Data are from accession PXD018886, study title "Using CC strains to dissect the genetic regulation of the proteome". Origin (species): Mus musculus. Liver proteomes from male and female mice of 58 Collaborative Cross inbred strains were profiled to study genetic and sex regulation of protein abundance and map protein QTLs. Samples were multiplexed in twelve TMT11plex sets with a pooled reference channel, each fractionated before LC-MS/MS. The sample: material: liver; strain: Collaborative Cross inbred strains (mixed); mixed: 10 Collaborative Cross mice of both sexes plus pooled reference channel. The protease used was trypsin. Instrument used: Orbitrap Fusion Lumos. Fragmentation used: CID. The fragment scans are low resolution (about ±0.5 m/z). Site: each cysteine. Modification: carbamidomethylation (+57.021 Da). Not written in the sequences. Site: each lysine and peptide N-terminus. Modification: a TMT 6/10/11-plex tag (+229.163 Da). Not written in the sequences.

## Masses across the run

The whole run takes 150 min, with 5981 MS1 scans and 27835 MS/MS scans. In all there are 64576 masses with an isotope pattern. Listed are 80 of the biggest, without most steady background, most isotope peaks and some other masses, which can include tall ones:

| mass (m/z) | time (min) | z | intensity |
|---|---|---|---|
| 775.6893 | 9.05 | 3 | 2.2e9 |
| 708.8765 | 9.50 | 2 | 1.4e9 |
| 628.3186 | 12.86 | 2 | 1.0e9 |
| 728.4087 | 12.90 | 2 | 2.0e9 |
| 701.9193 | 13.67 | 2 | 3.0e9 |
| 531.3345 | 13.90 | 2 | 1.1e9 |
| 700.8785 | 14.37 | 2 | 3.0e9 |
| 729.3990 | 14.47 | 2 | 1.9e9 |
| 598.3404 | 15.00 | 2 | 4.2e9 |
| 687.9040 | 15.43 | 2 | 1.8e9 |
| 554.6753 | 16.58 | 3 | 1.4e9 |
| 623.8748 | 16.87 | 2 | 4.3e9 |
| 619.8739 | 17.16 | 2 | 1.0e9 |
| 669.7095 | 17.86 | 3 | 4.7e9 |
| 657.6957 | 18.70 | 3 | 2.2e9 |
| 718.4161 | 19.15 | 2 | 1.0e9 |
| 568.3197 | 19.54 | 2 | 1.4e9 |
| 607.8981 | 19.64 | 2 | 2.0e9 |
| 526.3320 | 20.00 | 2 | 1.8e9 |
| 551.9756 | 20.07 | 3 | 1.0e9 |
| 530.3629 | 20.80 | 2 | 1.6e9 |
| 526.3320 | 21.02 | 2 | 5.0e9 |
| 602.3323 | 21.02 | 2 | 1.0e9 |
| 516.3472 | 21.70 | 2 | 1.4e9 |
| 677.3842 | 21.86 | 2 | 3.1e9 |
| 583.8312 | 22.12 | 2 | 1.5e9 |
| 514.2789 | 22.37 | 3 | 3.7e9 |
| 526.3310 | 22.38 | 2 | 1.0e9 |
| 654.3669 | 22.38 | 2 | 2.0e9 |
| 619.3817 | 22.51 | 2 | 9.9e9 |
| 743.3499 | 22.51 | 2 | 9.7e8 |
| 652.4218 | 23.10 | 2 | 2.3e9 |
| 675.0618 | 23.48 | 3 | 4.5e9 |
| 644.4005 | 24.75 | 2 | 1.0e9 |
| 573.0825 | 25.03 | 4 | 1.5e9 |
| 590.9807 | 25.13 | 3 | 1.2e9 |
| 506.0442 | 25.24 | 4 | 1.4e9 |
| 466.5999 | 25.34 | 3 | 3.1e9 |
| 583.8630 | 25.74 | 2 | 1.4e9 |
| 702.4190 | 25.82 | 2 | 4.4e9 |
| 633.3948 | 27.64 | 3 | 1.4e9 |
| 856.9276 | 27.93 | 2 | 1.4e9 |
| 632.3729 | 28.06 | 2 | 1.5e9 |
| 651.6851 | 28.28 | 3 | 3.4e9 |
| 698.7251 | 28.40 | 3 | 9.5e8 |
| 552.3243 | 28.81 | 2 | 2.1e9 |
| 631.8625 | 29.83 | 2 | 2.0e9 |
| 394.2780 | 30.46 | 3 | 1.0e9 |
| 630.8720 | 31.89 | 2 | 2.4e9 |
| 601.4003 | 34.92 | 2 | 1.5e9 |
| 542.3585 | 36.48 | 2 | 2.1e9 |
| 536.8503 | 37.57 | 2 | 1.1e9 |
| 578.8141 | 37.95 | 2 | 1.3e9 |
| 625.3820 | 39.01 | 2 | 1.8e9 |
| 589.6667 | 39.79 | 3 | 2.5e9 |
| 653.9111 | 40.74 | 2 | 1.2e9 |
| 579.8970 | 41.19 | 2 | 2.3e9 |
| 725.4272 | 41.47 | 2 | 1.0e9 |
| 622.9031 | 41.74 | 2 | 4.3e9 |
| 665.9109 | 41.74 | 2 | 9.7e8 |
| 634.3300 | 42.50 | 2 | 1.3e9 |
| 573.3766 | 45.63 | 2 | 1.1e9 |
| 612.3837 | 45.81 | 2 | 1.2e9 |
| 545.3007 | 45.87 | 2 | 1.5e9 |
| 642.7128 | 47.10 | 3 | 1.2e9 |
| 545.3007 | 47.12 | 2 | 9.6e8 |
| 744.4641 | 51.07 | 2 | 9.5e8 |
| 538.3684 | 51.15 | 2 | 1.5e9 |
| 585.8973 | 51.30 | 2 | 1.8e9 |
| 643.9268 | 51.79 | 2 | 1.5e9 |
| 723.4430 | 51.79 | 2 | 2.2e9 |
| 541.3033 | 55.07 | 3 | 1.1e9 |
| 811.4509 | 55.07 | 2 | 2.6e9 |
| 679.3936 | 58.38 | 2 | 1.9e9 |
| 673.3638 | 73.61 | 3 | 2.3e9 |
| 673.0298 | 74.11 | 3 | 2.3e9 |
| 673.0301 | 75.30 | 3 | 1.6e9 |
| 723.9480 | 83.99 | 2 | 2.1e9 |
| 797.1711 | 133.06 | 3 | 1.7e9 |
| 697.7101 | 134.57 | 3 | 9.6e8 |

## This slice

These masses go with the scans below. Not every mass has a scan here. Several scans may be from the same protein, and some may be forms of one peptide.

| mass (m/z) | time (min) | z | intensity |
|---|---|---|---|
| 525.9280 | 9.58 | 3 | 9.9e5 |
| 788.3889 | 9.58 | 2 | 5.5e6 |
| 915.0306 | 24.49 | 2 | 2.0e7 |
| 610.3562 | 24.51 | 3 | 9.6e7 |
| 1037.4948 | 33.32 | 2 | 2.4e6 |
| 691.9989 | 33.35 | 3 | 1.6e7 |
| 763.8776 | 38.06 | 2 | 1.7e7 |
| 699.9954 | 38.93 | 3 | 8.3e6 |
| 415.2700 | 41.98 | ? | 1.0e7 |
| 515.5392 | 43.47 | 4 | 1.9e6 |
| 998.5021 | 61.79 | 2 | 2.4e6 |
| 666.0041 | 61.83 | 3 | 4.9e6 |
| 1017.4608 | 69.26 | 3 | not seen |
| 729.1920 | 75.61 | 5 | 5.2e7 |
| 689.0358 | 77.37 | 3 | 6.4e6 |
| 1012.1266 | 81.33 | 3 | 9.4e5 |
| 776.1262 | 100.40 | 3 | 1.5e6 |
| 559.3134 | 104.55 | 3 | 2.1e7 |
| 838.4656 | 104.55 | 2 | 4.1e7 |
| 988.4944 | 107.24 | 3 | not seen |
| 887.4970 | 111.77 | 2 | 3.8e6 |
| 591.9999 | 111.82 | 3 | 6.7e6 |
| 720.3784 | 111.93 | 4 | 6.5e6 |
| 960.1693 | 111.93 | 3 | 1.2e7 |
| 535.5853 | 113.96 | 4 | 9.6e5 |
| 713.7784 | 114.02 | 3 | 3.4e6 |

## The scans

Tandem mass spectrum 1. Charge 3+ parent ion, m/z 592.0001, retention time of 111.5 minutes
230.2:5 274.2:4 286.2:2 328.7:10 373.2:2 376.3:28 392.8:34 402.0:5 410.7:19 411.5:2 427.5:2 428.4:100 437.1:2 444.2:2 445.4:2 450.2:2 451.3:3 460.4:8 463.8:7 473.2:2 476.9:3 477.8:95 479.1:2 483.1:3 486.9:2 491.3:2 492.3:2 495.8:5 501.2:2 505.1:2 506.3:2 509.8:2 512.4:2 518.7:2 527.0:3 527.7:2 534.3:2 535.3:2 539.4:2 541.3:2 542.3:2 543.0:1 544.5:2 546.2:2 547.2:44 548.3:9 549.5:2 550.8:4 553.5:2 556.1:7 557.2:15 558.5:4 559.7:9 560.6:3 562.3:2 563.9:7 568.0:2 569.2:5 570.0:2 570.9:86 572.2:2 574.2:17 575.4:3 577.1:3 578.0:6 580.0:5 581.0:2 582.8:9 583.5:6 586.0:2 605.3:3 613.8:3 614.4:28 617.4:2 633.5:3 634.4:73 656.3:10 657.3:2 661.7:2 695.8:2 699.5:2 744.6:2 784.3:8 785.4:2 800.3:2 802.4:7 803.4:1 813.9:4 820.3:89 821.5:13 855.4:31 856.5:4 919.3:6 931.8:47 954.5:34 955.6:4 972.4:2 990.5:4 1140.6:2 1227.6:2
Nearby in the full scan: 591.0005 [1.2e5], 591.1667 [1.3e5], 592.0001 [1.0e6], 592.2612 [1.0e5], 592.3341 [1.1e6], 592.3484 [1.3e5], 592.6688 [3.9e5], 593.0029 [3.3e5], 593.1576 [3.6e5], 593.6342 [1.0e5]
Peak labels: y4 (547.2), y4 2+ (274.2), y5 (634.4), y6 (820.3), y6 2+ (410.7), y7 (919.3), y7 2+ (460.4), y8 (990.5), y8 2+ (495.8), y9 2+ (559.7), b3 (557.2), b4 (656.3), b4 2+ (328.7), b5 (784.3), b5 2+ (392.8), b6 (855.4), b6 2+ (428.4), b7 (954.5), b7 2+ (477.8), b8 (1140.6), b8 2+ (570.9), b9 (1227.6), b9 2+ (614.4), b12 2+ (800.3), y4 isotope (548.3), b4 isotope (657.3), b5 isotope (785.4), b6 isotope (856.5), b7 isotope (955.6)
Peptide matches:
1) VDIVQAVWSPFQR 0.99
From: Vitamin K-dependent gamma-carboxylase (Ggcx, Q9QYC7)

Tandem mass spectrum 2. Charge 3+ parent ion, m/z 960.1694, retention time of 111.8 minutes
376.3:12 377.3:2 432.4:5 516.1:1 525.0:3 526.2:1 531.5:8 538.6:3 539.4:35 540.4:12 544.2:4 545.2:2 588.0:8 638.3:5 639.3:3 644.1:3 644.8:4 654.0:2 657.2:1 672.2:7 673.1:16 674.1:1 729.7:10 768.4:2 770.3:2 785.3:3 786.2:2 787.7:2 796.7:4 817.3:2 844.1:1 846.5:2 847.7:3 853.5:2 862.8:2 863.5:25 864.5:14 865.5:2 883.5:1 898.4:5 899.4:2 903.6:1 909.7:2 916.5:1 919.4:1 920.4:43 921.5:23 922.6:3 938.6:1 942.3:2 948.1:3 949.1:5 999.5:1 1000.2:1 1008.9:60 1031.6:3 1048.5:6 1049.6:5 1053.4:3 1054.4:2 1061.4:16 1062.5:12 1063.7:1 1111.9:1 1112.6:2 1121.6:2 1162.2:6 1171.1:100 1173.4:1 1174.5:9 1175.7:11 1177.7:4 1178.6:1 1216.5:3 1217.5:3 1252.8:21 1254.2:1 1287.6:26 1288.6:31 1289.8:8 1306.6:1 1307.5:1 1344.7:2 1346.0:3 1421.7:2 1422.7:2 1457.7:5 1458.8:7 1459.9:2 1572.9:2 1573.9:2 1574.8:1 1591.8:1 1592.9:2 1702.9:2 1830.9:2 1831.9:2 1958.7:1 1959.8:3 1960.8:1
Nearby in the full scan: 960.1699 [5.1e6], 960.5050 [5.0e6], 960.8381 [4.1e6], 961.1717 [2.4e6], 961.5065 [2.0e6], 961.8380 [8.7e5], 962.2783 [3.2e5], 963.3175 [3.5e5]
Peak labels: y1 (376.3), y2 (539.4), y3 (638.3), y5 (863.5), y5 2+ (432.4), y6 (920.4), y7 (1048.5), y8 (1177.7), y10 (1421.7), b5 (817.3), b7 (1061.4), b8 (1174.5), b9 (1287.6), b10 (1344.7), b10 2+ (673.1), b11 (1457.7), b11 2+ (729.7), b14 (1830.9), b16 2+ (1008.9), y9-H2O (1288.6), y1 isotope (377.3), y2 isotope (540.4), y5 isotope (864.5), y6 isotope (921.5), y7 isotope (1049.6), b7 isotope (1062.5), y8 isotope (1178.6), y9-H2O isotope (1289.8), b14 isotope (1831.9)
Peptide matches:
1) PLGCCMILIGIDEEQGPQVYK 0.99
From: Proteasome subunit alpha type-6 (Psma6, Q9QUM9)

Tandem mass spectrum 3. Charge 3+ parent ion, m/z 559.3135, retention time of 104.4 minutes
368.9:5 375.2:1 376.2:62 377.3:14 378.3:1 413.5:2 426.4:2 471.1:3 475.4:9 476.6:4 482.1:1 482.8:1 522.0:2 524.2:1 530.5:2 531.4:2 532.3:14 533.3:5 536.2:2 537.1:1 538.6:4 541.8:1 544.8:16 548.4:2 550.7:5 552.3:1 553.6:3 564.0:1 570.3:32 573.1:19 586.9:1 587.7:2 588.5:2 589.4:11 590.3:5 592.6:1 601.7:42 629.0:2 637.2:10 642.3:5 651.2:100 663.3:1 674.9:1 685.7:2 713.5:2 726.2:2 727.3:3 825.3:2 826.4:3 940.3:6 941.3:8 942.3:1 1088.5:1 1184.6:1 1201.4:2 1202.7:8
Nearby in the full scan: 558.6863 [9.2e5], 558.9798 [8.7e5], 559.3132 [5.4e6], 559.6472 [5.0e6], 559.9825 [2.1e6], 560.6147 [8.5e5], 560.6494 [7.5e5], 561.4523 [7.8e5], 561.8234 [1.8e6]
Peak labels: y1 (376.2), y2 (475.4), y3 (532.3), y4 (589.4), y5 2+ (368.9), y6 2+ (426.4), b3 (726.2), b4 (825.3), b5 (940.3), b7 2+ (573.1), b8 (1201.4), b8 2+ (601.7), b9 2+ (651.2), y1 isotope (377.3), y3 isotope (533.3), y4 isotope (590.3)
Peptide matches:
1) WFYVDFGGVK 0.99
From: Electrogenic aspartate/glutamate antiporter SLC25A13, mitochondrial (Slc25a13, Q9QXX4)

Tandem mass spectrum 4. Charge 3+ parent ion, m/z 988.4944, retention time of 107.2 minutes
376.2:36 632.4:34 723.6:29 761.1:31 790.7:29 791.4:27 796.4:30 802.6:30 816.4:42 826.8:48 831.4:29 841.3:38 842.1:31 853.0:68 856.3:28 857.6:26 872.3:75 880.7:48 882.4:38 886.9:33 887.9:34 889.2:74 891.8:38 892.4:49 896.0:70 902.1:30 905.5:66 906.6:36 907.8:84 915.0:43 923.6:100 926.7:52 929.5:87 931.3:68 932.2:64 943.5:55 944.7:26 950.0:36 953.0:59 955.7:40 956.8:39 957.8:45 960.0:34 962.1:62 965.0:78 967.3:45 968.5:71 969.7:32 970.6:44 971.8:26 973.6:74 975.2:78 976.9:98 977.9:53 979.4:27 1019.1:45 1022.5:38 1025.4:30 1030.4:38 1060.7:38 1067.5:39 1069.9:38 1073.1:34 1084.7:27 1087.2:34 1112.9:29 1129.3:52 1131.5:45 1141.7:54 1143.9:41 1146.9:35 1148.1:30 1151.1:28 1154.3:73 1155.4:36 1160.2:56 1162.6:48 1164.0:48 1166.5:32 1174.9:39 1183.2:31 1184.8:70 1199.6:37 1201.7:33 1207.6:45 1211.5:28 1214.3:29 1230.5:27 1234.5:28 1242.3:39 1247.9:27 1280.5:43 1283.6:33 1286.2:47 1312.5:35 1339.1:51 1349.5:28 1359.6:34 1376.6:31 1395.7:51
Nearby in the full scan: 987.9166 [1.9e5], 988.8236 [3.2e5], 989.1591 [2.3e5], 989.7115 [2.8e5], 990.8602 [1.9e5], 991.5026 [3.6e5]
Peak labels: y7 (905.5), y9 (1131.5), y14 2+ (826.8), b12 2+ (816.4), b15 2+ (973.6), b16 2+ (1030.4), b17 2+ (1087.2), y7 isotope (906.6)
Peptide matches:
1) SHQVSFSYFN[Deamidated]GFNSLLNNM[Oxidation]ELIR 0.60
2) SHQ[Deamidated]VSFSYFNGFNSLLNNM[Oxidation]ELIR 0.10
From: Electrogenic aspartate/glutamate antiporter SLC25A13, mitochondrial (Slc25a13, Q9QXX4), if the peptide is right

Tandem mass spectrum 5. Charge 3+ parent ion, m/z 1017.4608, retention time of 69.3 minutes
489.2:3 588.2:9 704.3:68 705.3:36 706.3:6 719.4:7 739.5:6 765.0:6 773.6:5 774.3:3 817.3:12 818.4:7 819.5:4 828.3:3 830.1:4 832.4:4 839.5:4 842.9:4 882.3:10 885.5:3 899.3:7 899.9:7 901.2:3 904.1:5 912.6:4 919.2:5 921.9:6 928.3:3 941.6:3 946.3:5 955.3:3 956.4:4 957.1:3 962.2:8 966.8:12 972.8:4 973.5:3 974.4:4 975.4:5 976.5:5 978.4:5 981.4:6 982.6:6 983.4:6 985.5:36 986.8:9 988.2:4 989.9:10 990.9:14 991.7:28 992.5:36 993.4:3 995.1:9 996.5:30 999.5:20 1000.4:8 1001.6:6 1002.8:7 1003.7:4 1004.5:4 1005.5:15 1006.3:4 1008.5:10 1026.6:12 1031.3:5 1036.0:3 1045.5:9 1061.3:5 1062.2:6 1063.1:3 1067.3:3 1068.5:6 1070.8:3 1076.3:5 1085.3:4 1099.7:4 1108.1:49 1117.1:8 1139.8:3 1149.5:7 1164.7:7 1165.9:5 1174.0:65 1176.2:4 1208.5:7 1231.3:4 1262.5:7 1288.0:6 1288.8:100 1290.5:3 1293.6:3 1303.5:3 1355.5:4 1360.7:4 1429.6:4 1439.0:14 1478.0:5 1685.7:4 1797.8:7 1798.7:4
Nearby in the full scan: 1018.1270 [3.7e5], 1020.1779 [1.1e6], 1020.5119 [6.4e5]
Peak labels: y5 (489.2), y7 (719.4), y8 (882.3), y9 (1045.5), y10 (1208.5), y11 (1355.5), b3 (588.2), b5 (832.4), b8 (1149.5), b9 (1262.5), b23 2+ (1439.0), a7 (992.5)
Peptide matches:
1) TEQPFSTELNTSMM[Oxidation]YYYDDGTGVR 0.80
2) TEQPFSTELNTSM[Oxidation]MYYYDDGTGVR 0.10
From: La ribonucleoprotein 1B (Larp1b, F6U5V1)

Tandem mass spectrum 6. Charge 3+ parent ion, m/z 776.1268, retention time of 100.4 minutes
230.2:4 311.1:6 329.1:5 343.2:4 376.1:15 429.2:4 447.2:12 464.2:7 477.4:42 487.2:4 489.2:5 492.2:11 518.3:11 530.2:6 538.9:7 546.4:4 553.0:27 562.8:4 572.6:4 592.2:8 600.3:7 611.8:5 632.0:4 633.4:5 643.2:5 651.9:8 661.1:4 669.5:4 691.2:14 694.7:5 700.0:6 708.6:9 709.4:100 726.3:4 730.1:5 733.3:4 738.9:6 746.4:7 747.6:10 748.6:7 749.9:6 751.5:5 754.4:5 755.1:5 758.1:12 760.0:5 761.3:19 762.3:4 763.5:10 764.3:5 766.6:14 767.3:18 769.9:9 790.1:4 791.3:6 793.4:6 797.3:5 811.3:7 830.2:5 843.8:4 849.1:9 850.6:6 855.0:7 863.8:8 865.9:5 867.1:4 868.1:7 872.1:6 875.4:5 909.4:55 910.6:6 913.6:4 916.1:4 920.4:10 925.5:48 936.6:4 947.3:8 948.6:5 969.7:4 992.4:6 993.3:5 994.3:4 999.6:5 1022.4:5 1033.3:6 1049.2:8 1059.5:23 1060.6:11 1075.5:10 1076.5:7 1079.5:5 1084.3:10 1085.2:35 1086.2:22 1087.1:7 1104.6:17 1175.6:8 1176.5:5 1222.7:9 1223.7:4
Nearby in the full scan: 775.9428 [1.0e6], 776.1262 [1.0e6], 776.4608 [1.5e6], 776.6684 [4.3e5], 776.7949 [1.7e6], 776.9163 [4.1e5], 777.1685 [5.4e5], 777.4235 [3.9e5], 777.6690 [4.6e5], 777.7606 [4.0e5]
Peak labels: y1 (376.1), y2 (477.4), y6 (909.4), y9 (1222.7), y9 2+ (611.8), y12 2+ (920.4), b1 (343.2), b3 (487.2), b4 (600.3), b5 (747.6), b6 (1104.6), b6 2+ (553.0), b9 2+ (709.4), b13 2+ (925.5), y6 isotope (910.6), y9 isotope (1223.7)
Peptide matches:
1) LGSLFKPTDGFLDTK 0.99
From: Vitamin K-dependent protein S (Pros1, Q08761)

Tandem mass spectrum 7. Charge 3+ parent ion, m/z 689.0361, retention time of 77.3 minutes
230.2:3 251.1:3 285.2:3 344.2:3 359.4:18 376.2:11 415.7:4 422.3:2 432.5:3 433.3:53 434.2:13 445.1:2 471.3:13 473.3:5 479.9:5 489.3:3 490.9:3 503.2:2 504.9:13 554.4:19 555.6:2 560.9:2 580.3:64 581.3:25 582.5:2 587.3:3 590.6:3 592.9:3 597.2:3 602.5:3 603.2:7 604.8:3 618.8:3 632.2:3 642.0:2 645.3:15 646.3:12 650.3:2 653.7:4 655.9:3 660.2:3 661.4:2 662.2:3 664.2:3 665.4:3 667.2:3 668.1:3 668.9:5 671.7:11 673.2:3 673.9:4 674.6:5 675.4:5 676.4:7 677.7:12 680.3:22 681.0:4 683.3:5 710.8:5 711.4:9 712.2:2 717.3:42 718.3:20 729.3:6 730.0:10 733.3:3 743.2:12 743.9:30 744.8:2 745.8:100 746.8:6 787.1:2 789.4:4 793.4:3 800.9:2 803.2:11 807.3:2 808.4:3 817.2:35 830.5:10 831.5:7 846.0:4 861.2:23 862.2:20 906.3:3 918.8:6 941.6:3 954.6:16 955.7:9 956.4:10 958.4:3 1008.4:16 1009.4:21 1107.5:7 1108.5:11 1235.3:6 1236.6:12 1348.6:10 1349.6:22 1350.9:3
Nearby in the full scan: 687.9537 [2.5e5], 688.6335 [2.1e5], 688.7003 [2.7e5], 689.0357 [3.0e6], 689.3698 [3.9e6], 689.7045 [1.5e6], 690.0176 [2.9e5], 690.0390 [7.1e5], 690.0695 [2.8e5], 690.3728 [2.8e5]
Peak labels: y1 (376.2), y2 (433.3), y3 (580.3), y4 (717.3), y4 2+ (359.4), y5 (830.5), y6 2+ (479.9), y10 2+ (711.4), b1 (344.2), b3 (645.3), b6 (1008.4), b6 2+ (504.9), b7 (1107.5), b7 2+ (554.4), b9 (1348.6), b10 2+ (743.9), b11 2+ (817.2), b5 or y12 2+ (861.2), y2 isotope (434.2), y3 isotope (581.3), y4 isotope (718.3), y5 isotope (831.5)
Peptide matches:
1) NWDSEFVQLHFGK 0.99
From: Electrogenic aspartate/glutamate antiporter SLC25A13, mitochondrial (Slc25a13, Q9QXX4)

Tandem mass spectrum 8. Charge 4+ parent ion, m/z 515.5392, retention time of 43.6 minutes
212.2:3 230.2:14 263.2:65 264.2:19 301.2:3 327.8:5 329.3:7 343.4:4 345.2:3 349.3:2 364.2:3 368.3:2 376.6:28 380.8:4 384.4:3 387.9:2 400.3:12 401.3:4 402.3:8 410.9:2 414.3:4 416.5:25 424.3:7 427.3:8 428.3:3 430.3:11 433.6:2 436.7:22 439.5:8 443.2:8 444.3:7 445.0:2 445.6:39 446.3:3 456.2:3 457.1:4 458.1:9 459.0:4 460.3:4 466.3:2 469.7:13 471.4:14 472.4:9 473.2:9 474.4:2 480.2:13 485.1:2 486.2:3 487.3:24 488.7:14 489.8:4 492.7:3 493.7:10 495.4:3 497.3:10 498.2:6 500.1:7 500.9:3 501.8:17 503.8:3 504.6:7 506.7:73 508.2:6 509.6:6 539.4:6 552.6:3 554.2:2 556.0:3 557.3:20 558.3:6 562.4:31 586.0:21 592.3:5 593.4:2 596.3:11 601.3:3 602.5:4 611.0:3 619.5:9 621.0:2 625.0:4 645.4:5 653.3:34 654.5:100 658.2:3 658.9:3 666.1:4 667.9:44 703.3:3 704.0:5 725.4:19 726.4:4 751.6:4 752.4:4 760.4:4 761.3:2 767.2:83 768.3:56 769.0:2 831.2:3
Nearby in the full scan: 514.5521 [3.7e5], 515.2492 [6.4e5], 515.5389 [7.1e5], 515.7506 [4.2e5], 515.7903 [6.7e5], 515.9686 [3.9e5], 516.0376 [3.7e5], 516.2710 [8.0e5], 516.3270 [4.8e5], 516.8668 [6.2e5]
Peak labels: y3 (596.3), y4 (653.3), y8 2+ (562.4), y9 2+ (619.5), y10 2+ (667.9), y12 3+ (501.8), b3 (557.3), b5 (725.4), b9 2+ (586.0), y10 3+ or y6 2+ (445.6), b10 2+ or b4 (654.5), b3 isotope (558.3), b5 isotope (726.4)
Peptide matches:
1) ITLPAPNPDHVGGYK plus a sodium ion in place of a proton (+21.982 Da), site not determined 0.90
From: Electrogenic aspartate/glutamate antiporter SLC25A13, mitochondrial (Slc25a13, Q9QXX4)

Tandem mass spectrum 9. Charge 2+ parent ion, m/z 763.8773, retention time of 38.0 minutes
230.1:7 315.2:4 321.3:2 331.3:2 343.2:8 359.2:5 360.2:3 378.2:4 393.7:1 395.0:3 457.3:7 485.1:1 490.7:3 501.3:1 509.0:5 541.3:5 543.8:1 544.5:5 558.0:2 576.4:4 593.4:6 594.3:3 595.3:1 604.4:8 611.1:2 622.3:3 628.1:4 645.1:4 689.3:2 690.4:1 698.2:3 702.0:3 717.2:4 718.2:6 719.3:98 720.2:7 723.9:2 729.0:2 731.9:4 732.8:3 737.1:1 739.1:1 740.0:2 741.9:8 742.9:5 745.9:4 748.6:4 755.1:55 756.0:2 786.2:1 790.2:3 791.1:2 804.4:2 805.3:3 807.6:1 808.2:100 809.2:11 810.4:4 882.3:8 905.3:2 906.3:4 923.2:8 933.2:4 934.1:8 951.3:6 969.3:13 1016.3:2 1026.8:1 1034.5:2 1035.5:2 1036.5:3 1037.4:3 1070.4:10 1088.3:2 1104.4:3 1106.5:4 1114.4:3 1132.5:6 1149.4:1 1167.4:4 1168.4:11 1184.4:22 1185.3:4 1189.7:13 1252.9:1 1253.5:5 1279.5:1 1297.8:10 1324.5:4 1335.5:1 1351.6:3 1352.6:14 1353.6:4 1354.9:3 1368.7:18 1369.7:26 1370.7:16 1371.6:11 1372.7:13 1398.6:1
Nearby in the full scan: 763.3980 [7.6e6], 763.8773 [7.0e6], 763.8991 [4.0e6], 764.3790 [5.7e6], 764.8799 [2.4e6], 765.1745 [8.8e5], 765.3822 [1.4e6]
Peak labels: y3 (395.0), y5 (645.1), y6 (808.2), y7 (923.2), y8 (1070.4), y9 (1184.4), b1 (343.2), b2 (457.3), b3 (604.4), b4 (719.3), b5 (882.3), b6 (969.3), b7 (1132.5), b8 (1189.7), b9 (1352.6), y3-NH3 (378.2), y5-NH3 (628.1), y6-H2O (790.2), y7-H2O (905.3), y7-NH3 (906.3), y9-NH3 (1167.4), b6-H2O (951.3), b7-H2O (1114.4), a1 (315.2), a3 (576.4), precursor-H2O 2+ (755.1), b4 isotope (720.2), y6 isotope (809.2), y9 isotope (1185.3), b9 isotope (1353.6)
Peptide matches:
1) LNFDYSYGYR 0.99
From: La ribonucleoprotein 1B (Larp1b, F6U5V1)

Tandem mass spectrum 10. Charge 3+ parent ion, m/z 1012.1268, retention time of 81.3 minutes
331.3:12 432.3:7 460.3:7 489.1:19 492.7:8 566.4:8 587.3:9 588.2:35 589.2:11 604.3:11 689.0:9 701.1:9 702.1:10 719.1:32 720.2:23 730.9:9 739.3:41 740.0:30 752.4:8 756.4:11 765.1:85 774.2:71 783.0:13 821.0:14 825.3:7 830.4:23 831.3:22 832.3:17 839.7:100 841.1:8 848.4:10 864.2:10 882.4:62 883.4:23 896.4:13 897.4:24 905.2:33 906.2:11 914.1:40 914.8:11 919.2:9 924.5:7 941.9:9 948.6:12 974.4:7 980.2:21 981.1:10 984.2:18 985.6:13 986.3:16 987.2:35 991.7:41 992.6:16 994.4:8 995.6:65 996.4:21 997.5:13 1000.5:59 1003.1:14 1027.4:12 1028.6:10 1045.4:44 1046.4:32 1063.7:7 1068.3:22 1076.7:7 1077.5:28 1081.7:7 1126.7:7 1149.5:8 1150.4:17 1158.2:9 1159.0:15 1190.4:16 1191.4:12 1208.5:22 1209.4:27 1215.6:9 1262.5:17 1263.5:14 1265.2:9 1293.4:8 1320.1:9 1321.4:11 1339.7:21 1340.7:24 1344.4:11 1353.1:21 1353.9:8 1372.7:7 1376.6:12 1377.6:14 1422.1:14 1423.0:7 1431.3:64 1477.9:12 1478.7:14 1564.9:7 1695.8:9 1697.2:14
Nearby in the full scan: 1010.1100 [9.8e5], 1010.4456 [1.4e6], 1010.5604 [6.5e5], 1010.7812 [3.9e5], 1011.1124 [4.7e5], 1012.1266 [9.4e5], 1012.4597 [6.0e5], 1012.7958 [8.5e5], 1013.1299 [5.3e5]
Peak labels: y6 (604.3), y7 (719.1), y8 (882.4), y9 (1045.4), y10 (1208.5), b2 (460.3), b3 (588.2), b8 (1149.5), b9 (1262.5), b10 (1376.6), b11 2+ (739.3), b12 2+ (783.0), b13 (1695.8), b13 2+ (848.4), b14 2+ (914.1), b15 2+ (995.6), b16 2+ (1077.5), y6-NH3 (587.3), y9-H2O (1027.4), y10-H2O (1190.4), b13-H2O 2+ (839.7), b14-H2O 2+ (905.2), b1 or y3 (331.3), b3 isotope (589.2), y8 isotope (883.4), y9 isotope (1046.4), y10-H2O isotope (1191.4), b9 isotope (1263.5)
Peptide matches:
1) TEQPFSTELNTSMMYYYDDGTGVR 0.99
From: La ribonucleoprotein 1B (Larp1b, F6U5V1)

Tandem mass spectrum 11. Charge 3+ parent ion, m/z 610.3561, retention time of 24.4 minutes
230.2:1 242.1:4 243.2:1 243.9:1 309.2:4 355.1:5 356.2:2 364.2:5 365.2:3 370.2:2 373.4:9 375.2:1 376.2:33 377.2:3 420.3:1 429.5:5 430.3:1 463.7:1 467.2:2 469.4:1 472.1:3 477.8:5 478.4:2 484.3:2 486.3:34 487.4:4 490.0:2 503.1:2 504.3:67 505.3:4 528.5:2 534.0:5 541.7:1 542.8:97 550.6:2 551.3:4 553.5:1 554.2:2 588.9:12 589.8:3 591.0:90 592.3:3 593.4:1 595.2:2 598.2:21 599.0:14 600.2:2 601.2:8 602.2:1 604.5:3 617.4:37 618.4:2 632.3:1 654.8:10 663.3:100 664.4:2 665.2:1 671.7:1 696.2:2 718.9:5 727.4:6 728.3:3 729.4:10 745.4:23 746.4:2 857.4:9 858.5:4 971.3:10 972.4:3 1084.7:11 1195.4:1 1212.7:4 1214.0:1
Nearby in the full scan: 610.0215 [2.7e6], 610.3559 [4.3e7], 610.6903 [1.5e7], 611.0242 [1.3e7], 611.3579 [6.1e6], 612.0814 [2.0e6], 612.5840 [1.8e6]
Peak labels: y1 (376.2), y2 (504.3), y3 (617.4), y3 2+ (309.2), y4 (745.4), y4 2+ (373.4), b2 (472.1), b3 (601.2), b4 (729.4), b5 (857.4), b6 (971.3), b6 2+ (486.3), b7 (1084.7), b7 2+ (542.8), b8 (1212.7), b9 2+ (663.3), b8-H2O 2+ or b8-NH3 2+ (598.2), b9-H2O 2+ or b9-NH3 2+ (654.8), y1 isotope (377.2), y2 isotope (505.3), b3 isotope (602.2), y3 isotope (618.4), y4 isotope (746.4), b6 isotope (972.4)
Peptide matches:
1) ELEQQNLQLQK 0.99
From: Cingulin (Cgn, P59242)

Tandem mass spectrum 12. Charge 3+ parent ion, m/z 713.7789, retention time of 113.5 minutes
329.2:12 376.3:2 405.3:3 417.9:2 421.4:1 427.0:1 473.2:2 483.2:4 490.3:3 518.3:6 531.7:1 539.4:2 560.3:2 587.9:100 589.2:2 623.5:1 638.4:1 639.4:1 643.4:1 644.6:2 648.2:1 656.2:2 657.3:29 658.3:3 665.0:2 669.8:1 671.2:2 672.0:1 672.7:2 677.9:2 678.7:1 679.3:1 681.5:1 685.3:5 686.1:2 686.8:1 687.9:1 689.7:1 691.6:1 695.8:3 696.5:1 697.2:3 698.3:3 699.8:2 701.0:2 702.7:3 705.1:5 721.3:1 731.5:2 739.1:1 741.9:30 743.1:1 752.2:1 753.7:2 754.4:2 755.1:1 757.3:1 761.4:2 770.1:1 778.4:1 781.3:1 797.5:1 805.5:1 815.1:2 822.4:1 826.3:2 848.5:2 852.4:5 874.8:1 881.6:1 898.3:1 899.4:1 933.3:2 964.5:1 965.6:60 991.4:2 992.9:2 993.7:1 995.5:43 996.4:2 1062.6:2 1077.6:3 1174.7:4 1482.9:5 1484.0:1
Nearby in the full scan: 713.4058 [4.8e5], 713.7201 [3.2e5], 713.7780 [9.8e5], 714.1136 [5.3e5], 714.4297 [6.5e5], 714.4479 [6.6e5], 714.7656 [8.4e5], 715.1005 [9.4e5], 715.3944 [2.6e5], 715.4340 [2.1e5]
Peak labels: y4 (657.3), y4 2+ (329.2), y8 (1077.6), y8 2+ (539.4), y9 (1174.7), y9 2+ (587.9), y10 2+ (644.6), b6 (852.4), b7 (965.6), b11 2+ (685.3), b12 (1482.9), b12 2+ (741.9), y4 isotope (658.3), b12 isotope (1484.0)
Peptide matches:
1) EPVPSILPPPLIPPSK 0.99
From: Epidermal growth factor receptor substrate 15-like 1 (Eps15l1, Q60902)

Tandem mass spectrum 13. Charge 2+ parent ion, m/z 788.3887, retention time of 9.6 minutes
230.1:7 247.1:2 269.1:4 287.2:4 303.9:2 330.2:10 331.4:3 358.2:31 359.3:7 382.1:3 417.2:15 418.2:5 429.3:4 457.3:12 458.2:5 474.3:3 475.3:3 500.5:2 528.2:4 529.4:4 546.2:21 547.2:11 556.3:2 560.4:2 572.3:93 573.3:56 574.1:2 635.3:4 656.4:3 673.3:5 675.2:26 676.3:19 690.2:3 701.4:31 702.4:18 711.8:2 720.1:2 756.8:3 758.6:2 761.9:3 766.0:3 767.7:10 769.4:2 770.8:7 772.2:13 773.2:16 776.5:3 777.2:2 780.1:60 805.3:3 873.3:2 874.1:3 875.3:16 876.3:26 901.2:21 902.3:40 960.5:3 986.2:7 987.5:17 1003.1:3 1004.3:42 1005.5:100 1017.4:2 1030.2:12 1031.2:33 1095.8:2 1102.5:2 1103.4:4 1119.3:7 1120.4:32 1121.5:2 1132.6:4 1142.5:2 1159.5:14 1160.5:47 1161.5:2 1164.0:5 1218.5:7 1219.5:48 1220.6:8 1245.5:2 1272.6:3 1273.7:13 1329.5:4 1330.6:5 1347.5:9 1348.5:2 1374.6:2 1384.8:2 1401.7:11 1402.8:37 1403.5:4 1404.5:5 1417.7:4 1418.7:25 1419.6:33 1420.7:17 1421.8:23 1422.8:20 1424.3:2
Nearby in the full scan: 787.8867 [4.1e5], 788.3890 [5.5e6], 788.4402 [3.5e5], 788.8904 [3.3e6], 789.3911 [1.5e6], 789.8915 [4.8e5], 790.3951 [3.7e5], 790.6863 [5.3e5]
Peak labels: y2 (303.9), y3 (417.2), y4 (546.2), y5 (675.2), y7 (875.3), y8 (1004.3), y9 (1119.3), y10 (1218.5), b1 (358.2), b2 (457.3), b3 (572.3), b4 (701.4), b5 (772.2), b6 (901.2), b7 (1030.2), b8 (1159.5), b9 (1272.6), b10 (1401.7), y4-H2O (528.2), y8-NH3 (987.5), b8-NH3 (1142.5), a1 (330.2), a4 (673.3), b1 isotope (359.3), y3 isotope (418.2), b2 isotope (458.2), b4 isotope (702.4)
Peptide matches:
1) QVDEAEEEIER 0.99
From: Cingulin (Cgn, P59242)

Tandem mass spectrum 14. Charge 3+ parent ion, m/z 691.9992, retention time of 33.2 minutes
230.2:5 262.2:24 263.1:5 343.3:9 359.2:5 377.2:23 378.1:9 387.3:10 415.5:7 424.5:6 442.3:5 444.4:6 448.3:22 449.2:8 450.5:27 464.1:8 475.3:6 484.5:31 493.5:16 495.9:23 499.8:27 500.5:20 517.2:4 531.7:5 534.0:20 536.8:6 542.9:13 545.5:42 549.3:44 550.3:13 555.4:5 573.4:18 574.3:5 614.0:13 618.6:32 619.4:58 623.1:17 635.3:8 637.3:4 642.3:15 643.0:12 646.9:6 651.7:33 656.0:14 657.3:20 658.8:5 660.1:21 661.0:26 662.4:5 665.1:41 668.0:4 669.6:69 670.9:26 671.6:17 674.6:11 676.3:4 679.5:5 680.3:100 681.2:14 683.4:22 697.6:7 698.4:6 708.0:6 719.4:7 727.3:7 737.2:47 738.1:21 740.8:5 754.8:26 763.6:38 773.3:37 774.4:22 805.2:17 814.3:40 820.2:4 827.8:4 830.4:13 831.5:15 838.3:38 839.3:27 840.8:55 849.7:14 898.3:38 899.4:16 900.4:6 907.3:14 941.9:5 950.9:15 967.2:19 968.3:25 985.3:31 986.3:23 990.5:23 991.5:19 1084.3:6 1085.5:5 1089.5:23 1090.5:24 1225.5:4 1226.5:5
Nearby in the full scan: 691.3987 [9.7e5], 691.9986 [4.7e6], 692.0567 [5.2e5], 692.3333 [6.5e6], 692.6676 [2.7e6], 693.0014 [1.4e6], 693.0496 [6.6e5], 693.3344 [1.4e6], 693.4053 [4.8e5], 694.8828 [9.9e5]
Peak labels: y2 (262.2), y3 (377.2), y4 (448.3), y5 (549.3), y6 (680.3), y7 (737.2), y8 (838.3), y9 (985.3), y9 2+ (493.5), y10 (1084.3), y10 2+ (542.9), y11 2+ (623.1), y12 2+ (651.7), y13 2+ (708.0), b1 (343.3), b3 (573.4), b5 (773.3), b6 (830.4), b7 (990.5), b8 (1089.5), b8 2+ (545.5), b9 2+ (618.6), b10 2+ (669.6), b12 2+ (763.6), b13 2+ (814.3), b14 2+ (849.7), b15 2+ (907.3), b16 2+ (950.9), y3-H2O (359.2), y8-H2O (820.2), b4-H2O or y12-H2O 2+ (642.3), b4 or b10-H2O 2+ (660.1), y4 isotope (449.2), y5 isotope (550.3), b3 isotope (574.3), y6 isotope (681.2), y7 isotope (738.1), b5 isotope (774.4), y9 isotope (986.3)
Peptide matches:
1) ITESIGCVM[Oxidation]TGMTADSR 0.99
From: Proteasome subunit alpha type-6 (Psma6, Q9QUM9)

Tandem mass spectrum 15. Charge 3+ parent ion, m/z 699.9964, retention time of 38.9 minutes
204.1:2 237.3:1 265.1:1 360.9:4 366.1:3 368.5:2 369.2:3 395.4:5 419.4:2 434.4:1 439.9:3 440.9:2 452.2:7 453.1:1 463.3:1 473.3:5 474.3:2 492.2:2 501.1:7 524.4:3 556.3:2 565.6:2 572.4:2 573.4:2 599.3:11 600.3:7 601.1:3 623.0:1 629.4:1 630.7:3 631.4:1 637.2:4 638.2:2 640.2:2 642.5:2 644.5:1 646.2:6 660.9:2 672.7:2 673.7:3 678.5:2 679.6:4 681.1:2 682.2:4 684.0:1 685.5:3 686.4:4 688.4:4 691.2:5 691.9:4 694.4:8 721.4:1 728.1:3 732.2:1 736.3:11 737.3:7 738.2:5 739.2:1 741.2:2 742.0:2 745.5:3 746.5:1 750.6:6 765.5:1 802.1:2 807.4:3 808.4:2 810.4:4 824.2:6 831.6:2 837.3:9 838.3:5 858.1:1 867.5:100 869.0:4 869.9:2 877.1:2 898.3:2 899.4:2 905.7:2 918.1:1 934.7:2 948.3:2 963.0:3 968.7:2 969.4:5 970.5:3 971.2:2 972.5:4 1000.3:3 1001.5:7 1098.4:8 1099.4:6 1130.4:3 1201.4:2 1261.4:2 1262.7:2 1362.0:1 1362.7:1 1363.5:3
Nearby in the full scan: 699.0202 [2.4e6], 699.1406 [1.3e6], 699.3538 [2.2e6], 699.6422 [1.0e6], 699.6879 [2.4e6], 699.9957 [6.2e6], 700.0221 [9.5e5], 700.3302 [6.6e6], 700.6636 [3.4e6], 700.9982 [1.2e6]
Peak labels: y4 (452.2), y5 (599.3), y6 (736.3), y7 (837.3), y8 (1000.3), b2 (524.4), b6 (969.4), b7 (1098.4), precursor-H2O 3+ (694.4), y4 isotope (453.1), y7 isotope (838.3), b6 isotope (970.5), b7 isotope (1099.4)
Peptide matches:
1) MYITCAEYTHFYGGR 0.99
From: RING-type E3 ubiquitin-protein ligase PPIL2 (Ppil2, Q9D787)

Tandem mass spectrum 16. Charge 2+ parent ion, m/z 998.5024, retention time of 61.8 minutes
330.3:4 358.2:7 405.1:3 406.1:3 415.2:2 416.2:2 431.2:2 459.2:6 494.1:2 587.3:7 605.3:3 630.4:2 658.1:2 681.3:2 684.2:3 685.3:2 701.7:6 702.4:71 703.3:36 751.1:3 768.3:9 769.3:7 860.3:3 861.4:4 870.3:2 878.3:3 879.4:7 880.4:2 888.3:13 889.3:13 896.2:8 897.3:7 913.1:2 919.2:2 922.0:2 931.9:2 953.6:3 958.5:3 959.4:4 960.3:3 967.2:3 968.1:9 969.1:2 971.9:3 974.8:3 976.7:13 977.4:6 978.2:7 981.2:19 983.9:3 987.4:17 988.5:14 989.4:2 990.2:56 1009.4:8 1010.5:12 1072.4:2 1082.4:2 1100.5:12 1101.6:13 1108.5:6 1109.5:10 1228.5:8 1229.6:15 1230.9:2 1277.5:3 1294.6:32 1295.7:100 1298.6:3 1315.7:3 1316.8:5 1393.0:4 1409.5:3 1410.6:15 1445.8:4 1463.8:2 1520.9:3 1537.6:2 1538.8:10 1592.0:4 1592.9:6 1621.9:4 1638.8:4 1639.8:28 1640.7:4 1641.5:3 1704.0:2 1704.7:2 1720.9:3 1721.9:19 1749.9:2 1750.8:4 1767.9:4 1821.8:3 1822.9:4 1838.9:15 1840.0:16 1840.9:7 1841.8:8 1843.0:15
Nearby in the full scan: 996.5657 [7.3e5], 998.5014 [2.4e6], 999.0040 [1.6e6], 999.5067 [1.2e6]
Peak labels: y3 (405.1), y5 (681.3), y6 (768.3), y7 (896.2), y8 (1009.4), y9 (1108.5), y10 (1294.6), y11 (1409.5), y12 (1537.6), y13 (1638.8), b1 (358.2), b2 (459.2), b3 (587.3), b4 (702.4), b5 (888.3), b6 (987.4), b7 (1100.5), b8 (1228.5), b9 (1315.7), b12 (1720.9), b13 (1821.8), y7-H2O (878.3), y7-NH3 (879.4), y10-NH3 (1277.5), b4-H2O (684.2), b5-H2O (870.3), b7-H2O (1082.4), b9-NH3 (1298.6), a2 (431.2), a5 (860.3), a6 (959.4), precursor-NH3 2+ (990.2), b4 isotope (703.3), y7-NH3 isotope (880.4), b13 isotope (1822.9)
Peptide matches:
1) QTQDWVLQSFEETR 0.99
From: Cingulin (Cgn, P59242)

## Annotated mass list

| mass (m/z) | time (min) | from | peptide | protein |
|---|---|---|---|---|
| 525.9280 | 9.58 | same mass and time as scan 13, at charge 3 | QVDEAEEEIER | Cgn |
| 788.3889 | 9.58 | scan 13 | QVDEAEEEIER | Cgn |
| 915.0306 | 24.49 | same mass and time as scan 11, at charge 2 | ELEQQNLQLQK | Cgn |
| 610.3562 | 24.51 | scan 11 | ELEQQNLQLQK | Cgn |
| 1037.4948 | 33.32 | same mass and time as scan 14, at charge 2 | ITESIGCVM[Oxidation]TGMTADSR | Psma6 |
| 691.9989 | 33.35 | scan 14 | ITESIGCVM[Oxidation]TGMTADSR | Psma6 |
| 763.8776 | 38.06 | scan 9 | LNFDYSYGYR | Larp1b |
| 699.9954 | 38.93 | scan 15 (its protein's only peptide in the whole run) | MYITCAEYTHFYGGR | Ppil2 (rests on one peptide) |
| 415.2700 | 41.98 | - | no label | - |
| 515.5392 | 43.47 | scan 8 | ITLPAPNPDHVGGYK with a sodium ion in place of a proton (+21.982 Da) (unlocalised) | Slc25a13 |
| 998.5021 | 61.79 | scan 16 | QTQDWVLQSFEETR | Cgn |
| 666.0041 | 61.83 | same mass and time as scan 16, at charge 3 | QTQDWVLQSFEETR | Cgn |
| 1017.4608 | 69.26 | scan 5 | TEQPFSTELNTSMM[Oxidation]YYYDDGTGVR (site uncertain) | Larp1b |
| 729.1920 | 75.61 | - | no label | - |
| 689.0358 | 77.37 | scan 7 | NWDSEFVQLHFGK | Slc25a13 |
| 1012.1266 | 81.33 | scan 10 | TEQPFSTELNTSMMYYYDDGTGVR | Larp1b |
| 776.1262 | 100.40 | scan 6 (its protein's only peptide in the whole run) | LGSLFKPTDGFLDTK | Pros1 (rests on one peptide) |
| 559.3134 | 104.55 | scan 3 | WFYVDFGGVK | Slc25a13 |
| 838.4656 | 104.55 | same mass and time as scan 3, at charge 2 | WFYVDFGGVK | Slc25a13 |
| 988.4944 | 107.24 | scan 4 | SHQVSFSYFN[Deamidated]GFNSLLNNM[Oxidation]ELIR (uncertain) | Slc25a13, if the peptide is right |
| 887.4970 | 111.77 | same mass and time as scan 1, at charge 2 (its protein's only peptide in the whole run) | VDIVQAVWSPFQR | Ggcx (rests on one peptide) |
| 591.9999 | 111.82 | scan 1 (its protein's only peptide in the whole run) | VDIVQAVWSPFQR | Ggcx (rests on one peptide) |
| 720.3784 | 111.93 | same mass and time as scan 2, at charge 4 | PLGCCMILIGIDEEQGPQVYK | Psma6 |
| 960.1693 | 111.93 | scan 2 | PLGCCMILIGIDEEQGPQVYK | Psma6 |
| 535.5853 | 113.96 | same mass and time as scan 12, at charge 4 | EPVPSILPPPLIPPSK | Eps15l1 |
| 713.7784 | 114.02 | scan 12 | EPVPSILPPPLIPPSK | Eps15l1 |

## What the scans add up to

- Scans 2 and 14: 2 peptides of Proteasome subunit alpha type-6 (Psma6, Q9QUM9). These scans cover residues 72-88 and 133-153 of its 246 residues.
- Scans 3, 7 and 8: 3 peptides of Electrogenic aspartate/glutamate antiporter SLC25A13, mitochondrial (Slc25a13, Q9QXX4). These scans cover residues 128-140, 607-616 and 628-642 of its 676 residues. Scan 4 may belong here too.
- Scans 5, 9 and 10: 2 peptides of La ribonucleoprotein 1B (Larp1b, F6U5V1). These scans cover residues 374-383 and 389-412 of its 541 residues.
- Scans 11, 13 and 16: 3 peptides of Cingulin (Cgn, P59242). These scans cover residues 260-273, 666-676 and 1101-1111 of its 1191 residues.